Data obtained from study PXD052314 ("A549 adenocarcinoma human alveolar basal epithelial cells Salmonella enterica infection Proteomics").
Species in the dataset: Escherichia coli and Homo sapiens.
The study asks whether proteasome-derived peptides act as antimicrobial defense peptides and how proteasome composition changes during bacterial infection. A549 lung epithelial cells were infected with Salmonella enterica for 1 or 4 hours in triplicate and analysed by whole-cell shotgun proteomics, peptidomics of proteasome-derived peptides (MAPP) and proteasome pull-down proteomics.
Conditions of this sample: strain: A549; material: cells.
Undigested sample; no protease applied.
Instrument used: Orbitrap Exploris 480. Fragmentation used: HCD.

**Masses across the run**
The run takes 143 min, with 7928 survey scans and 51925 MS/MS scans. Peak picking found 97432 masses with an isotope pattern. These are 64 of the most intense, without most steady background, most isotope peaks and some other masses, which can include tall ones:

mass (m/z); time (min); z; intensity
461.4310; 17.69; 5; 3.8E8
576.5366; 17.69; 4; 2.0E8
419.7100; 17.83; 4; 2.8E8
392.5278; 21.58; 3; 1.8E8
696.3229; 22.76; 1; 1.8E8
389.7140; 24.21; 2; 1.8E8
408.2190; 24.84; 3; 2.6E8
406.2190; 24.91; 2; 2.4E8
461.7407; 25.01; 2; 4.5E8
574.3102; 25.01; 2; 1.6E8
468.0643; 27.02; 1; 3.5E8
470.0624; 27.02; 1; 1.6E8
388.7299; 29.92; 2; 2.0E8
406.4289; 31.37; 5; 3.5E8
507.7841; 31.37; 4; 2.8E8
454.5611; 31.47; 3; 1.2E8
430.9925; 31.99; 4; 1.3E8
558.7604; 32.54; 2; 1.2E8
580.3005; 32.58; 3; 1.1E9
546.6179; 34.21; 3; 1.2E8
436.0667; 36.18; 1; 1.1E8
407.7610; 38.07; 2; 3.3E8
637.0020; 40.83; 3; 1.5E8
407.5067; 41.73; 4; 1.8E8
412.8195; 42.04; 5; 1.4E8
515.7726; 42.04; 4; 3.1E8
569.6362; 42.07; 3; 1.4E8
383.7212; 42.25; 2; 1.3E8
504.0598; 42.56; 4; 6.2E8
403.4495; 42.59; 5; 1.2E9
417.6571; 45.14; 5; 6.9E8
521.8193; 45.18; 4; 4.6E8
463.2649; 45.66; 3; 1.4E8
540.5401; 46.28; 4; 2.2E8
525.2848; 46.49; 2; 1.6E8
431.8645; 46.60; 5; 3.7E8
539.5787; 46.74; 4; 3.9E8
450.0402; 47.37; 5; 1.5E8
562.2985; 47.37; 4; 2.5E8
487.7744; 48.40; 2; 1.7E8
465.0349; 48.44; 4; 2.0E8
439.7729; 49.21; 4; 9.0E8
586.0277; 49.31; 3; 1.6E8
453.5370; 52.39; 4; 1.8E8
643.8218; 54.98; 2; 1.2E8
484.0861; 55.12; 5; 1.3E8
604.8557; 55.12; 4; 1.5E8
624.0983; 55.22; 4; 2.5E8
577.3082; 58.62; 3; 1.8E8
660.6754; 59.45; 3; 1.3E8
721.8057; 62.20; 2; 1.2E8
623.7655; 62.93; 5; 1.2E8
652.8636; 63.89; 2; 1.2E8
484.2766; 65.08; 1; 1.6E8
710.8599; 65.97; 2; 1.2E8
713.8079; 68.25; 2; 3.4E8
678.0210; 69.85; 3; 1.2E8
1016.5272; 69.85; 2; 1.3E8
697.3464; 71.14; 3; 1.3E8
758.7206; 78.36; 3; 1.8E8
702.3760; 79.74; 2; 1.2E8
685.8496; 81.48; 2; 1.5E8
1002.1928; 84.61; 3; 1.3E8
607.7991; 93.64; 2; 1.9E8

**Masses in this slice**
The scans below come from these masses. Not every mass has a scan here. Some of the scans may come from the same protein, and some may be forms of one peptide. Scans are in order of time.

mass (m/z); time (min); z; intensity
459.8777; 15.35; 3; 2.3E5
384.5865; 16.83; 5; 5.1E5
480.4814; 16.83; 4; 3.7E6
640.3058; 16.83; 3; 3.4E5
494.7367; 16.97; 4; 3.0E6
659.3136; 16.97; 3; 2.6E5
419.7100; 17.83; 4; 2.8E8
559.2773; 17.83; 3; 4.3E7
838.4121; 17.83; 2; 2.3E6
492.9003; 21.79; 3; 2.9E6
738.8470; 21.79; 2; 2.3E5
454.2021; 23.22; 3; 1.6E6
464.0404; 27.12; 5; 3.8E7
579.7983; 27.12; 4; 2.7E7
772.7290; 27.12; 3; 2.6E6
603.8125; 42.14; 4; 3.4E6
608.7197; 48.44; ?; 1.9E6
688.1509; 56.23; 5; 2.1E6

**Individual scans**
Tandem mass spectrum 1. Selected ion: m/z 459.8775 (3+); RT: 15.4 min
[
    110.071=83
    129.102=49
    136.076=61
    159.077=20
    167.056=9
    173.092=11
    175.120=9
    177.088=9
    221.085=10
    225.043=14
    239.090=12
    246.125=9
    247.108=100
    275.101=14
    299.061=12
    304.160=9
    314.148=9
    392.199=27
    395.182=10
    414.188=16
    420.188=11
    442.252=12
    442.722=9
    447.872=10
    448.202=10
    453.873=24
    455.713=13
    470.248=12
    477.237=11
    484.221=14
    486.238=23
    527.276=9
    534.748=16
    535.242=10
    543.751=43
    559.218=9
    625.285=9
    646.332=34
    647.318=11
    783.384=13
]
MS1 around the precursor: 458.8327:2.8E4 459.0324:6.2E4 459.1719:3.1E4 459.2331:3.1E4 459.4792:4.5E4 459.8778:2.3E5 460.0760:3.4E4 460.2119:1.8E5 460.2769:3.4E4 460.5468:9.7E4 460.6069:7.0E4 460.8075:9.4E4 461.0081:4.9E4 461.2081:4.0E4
Suggested sequence: QYDSTHGKFHGT (99%)
Fragment matches:
110.071  immonium H
136.076  immonium Y
159.077  y(2)-18
177.088  y(2)
275.101  b(2)-17
314.148  y(3)
392.199  y(7)^2
442.722  y(8)^2
453.873  prec-18^3
470.248  int(HGKF)
477.237  y(9)-18^2
486.238  y(9)^2
534.748  y(10)-18^2
535.242  y(10)-17^2
543.751  y(10)^2
625.285  y(11)^2
646.332  y(6)
783.384  y(7)

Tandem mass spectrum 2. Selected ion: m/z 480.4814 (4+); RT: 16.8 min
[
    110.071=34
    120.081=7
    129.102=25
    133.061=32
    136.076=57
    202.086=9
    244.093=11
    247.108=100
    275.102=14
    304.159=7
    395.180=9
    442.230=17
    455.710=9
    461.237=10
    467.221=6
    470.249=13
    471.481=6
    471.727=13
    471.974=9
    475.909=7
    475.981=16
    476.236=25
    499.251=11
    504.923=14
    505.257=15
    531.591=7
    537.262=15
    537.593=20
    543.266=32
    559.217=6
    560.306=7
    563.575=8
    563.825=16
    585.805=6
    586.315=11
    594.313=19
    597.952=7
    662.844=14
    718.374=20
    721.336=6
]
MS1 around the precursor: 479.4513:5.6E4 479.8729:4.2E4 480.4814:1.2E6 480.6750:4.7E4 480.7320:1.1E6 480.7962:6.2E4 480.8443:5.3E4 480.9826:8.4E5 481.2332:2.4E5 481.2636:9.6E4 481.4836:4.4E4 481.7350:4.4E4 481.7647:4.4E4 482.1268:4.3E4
Suggested sequence: QYDSTHGKFHGTVKAEN (99%)
Fragment matches:
110.071  immonium H
120.081  immonium F
133.061  y(1)
136.076  immonium Y
244.093  y(2)-18
275.102  b(2)-17
442.230  y(12)^3
461.237  y(4)
470.249  int(HGKF)
475.909  y(13)^3
475.981  prec-18^4
476.236  prec-18^4 M+1
504.923  y(14)^3
505.257  y(14)^3 M+1
543.266  y(15)^3
560.306  y(5)
585.805  y(11)-17^2
594.313  y(11)^2
662.844  y(12)^2
718.374  y(7)
721.336  b(13)-17^2

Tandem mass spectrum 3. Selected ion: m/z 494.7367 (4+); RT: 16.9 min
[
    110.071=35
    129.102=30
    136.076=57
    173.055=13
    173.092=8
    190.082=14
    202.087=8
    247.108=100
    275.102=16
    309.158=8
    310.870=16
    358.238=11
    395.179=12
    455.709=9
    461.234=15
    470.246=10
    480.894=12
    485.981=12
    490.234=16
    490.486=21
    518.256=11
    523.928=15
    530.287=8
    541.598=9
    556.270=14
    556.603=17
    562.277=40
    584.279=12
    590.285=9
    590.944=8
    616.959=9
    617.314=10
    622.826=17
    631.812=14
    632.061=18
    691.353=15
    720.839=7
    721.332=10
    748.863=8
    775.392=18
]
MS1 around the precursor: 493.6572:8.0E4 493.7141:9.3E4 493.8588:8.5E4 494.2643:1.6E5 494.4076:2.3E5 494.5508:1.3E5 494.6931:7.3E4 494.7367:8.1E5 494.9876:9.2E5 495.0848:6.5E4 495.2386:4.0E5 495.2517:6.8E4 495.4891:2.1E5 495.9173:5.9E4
Compared with scan 2, the neutral mass is about 57.02 Da heavier. Moved by the same mass, divided by the ion's charge: scan 2's y(1) to 190.082 (y(2) here), y(4) to 518.256 (y(5) here), y(5) to 617.314 (y(6) here), y(7) to 775.392 (y(8) here), y(11)^2 to 622.826 (y(12)^2 here).
Suggested sequence: QYDSTHGKFHGTVKAENG (90%)
Fragment matches:
110.071  immonium H
136.076  immonium Y
173.055  y(2)-17
190.082  y(2)
275.102  b(2)-17
461.234  y(13)^3
490.234  prec-18^4
490.486  prec-17^4
518.256  y(5)
523.928  y(15)^3
562.277  y(16)^3
617.314  y(6)
622.826  y(12)^2
691.353  y(13)^2
720.839  b(13)-18^2
721.332  b(13)-17^2
775.392  y(8)

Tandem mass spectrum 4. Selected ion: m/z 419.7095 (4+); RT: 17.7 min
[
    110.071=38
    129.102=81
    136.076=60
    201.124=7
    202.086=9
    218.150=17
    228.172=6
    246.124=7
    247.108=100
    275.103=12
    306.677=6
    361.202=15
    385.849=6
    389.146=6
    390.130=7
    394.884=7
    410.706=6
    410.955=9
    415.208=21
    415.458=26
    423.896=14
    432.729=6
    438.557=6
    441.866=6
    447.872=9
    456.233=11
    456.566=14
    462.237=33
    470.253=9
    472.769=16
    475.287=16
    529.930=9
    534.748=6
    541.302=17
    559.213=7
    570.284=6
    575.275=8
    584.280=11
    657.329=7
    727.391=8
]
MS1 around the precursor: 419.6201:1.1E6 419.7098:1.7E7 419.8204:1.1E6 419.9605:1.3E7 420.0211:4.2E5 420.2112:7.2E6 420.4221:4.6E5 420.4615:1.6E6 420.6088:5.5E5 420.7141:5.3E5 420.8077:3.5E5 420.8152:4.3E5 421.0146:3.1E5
Compared with scan 2, the neutral mass is about 243.09 Da lighter. Moved by the same mass, divided by the ion's charge: scan 2's y(4) to 218.150 (y(2) here), y(7) to 475.287 (y(5) here), y(11)^2 to 472.769 (y(9)^2 here), y(12)^2 to 541.302 (y(10)^2 here), y(12)^3 to 361.202 (y(10)^3 here).
Suggested sequence: QYDSTHGKFHGTVKA (99%)
Fragment matches:
110.071  immonium H
136.076  immonium Y
201.124  y(2)-17
218.150  y(2)
228.172  int(VK)
275.103  b(2)-17
306.677  y(6)^2
361.202  y(10)^3
389.146  b(3)-18
390.130  b(3)-17
394.884  y(11)^3
415.208  prec-18^4
415.458  prec-17^4
423.896  y(12)^3
462.237  y(13)^3
470.253  int(HGKF)
472.769  y(9)^2
475.287  y(5)
541.302  y(10)^2

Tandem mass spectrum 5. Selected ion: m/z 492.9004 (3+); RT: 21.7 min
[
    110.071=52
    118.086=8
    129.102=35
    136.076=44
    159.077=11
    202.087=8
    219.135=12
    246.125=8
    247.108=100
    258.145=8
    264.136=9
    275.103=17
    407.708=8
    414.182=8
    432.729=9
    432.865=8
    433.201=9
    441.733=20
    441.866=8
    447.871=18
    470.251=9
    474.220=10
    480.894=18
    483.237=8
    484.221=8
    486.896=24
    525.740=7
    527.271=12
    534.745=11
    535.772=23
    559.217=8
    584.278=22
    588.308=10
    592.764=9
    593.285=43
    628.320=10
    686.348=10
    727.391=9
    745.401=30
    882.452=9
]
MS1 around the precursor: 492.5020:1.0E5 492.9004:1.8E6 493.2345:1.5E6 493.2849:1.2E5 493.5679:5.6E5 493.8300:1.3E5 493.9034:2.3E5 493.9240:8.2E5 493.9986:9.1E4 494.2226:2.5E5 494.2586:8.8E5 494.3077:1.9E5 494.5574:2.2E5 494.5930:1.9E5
Against scan 1, this peptide measures about 99.07 Da heavier. Shifted by that mass, divided by the ion's charge: scan 1's y(6) to 745.401 (y(7) here), y(7) to 882.452 (y(8) here), y(7)^2 to 441.733 (y(8)^2 here), y(9)^2 to 535.772 (y(10)^2 here), y(10)^2 to 593.285 (y(11)^2 here).
Suggested sequence: QYDSTHGKFHGTV (99%)
Fragment matches:
110.071  immonium H
118.086  y(1)
136.076  immonium Y
159.077  int(GT)
219.135  y(2)
258.145  y(3)-18
264.136  a(2)
275.103  b(2)-17
432.729  y(8)-18^2
441.733  y(8)^2
470.251  int(HGKF)
486.896  prec-18^3
535.772  y(10)^2
584.278  y(11)-18^2
592.764  b(10)-17^2
593.285  y(11)^2
727.391  y(7)-18
745.401  y(7)
882.452  y(8)

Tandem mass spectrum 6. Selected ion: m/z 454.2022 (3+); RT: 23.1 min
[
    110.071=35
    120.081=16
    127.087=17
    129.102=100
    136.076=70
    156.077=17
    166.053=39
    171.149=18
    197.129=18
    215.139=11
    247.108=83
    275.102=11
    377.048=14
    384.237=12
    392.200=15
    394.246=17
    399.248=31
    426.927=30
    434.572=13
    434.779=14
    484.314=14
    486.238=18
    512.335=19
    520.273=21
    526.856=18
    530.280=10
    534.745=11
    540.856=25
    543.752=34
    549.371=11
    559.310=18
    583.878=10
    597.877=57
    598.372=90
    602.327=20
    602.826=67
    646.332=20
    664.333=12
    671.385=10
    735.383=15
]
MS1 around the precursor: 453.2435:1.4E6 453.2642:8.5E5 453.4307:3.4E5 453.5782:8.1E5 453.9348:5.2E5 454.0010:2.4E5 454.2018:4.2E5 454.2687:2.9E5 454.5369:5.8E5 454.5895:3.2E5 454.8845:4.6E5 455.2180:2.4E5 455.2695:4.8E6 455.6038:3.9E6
Against scan 1, this peptide measures about 17.03 Da lighter. The peaks in common include scan 1's y(6), y(7)^2, y(9)^2 and y(10)^2.
Suggested sequence: [-17.0265]-QYDSTHGKFHGT (90%)
Fragment matches:
110.071  immonium H
120.081  immonium F
136.076  immonium Y
247.108  a(2)
275.102  b(2)
392.200  y(7)^2
486.238  y(9)^2
534.745  y(10)-18^2
543.752  y(10)^2
646.332  y(6)

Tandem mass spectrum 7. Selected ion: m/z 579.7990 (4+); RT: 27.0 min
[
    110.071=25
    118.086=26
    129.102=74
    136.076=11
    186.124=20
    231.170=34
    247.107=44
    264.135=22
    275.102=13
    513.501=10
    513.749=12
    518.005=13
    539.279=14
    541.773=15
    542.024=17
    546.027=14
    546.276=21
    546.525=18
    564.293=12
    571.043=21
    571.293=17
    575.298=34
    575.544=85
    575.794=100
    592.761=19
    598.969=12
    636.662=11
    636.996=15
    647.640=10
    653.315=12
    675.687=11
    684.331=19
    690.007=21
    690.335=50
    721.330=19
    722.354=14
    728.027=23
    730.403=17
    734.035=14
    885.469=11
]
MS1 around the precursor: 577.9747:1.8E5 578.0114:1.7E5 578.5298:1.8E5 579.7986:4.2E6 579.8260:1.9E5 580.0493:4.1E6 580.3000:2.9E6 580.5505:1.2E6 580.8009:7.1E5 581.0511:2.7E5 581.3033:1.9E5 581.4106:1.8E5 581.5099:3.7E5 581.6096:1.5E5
Suggested sequence: QYDSTHGKFHGTVKAENGKLV (90%)
Fragment matches:
110.071  immonium H
118.086  y(1)
136.076  immonium Y
231.170  y(2)
264.135  a(2)
275.102  b(2)-17
575.298  prec-18^4
575.544  prec-17^4
575.794  prec-17^4 M+1
592.761  b(10)-17^2
653.315  b(18)^3
675.687  y(19)^3
721.330  b(13)-17^2
730.403  y(7)

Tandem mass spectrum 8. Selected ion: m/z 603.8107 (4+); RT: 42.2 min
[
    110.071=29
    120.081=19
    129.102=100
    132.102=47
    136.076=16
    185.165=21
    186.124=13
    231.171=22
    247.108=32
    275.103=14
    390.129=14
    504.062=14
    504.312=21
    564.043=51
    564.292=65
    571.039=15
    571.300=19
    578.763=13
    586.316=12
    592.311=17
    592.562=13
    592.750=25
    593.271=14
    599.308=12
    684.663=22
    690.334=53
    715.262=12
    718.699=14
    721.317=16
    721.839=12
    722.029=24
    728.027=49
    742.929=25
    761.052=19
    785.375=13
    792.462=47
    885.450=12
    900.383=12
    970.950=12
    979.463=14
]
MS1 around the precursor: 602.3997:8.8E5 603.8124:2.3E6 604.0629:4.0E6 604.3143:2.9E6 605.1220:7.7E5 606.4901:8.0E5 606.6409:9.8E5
Suggested sequence: [-17.0265]-QYDSTHGKFHGTVKAENGKLVI (99%)
Fragment matches:
110.071  immonium H
120.081  immonium F
132.102  y(1)
136.076  immonium Y
186.124  int(GK)
231.171  y(2)
247.108  a(2)
275.103  b(2)
390.129  b(3)
592.750  b(10)^2
599.308  prec-18^4
690.334  b(19)^3
715.262  b(6)
721.317  b(13)^2
728.027  b(20)^3
761.052  b(21)^3
785.375  b(14)^2
900.383  b(8)
970.950  b(18)^2

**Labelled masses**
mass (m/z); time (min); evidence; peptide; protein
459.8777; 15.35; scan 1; QYDSTHGKFHGT; GAPDH
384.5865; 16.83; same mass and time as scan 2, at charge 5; QYDSTHGKFHGTVKAEN; GAPDH
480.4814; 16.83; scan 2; QYDSTHGKFHGTVKAEN; GAPDH
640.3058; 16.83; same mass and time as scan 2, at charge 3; QYDSTHGKFHGTVKAEN; GAPDH
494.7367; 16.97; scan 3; QYDSTHGKFHGTVKAENG; GAPDH
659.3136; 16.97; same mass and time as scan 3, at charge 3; QYDSTHGKFHGTVKAENG; GAPDH
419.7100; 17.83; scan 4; QYDSTHGKFHGTVKA; GAPDH
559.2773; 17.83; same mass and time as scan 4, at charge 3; QYDSTHGKFHGTVKA; GAPDH
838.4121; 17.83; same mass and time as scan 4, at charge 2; QYDSTHGKFHGTVKA; GAPDH
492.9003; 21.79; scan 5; QYDSTHGKFHGTV; GAPDH
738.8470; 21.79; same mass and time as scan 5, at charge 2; QYDSTHGKFHGTV; GAPDH
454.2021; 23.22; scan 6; [-17.0265]-QYDSTHGKFHGT; GAPDH
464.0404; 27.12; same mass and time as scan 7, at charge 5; QYDSTHGKFHGTVKAENGKLV; GAPDH
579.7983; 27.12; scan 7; QYDSTHGKFHGTVKAENGKLV; GAPDH
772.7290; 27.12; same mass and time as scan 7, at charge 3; QYDSTHGKFHGTVKAENGKLV; GAPDH
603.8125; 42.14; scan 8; [-17.0265]-QYDSTHGKFHGTVKAENGKLVI; GAPDH
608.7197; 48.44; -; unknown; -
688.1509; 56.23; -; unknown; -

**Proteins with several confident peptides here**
- Scans 1, 2, 3, 4, 5, 6, 7 and 8: 7 peptides of Glyceraldehyde-3-phosphate dehydrogenase (GAPDH, P04406). These scans cover residues 48-69 of its 335 residues.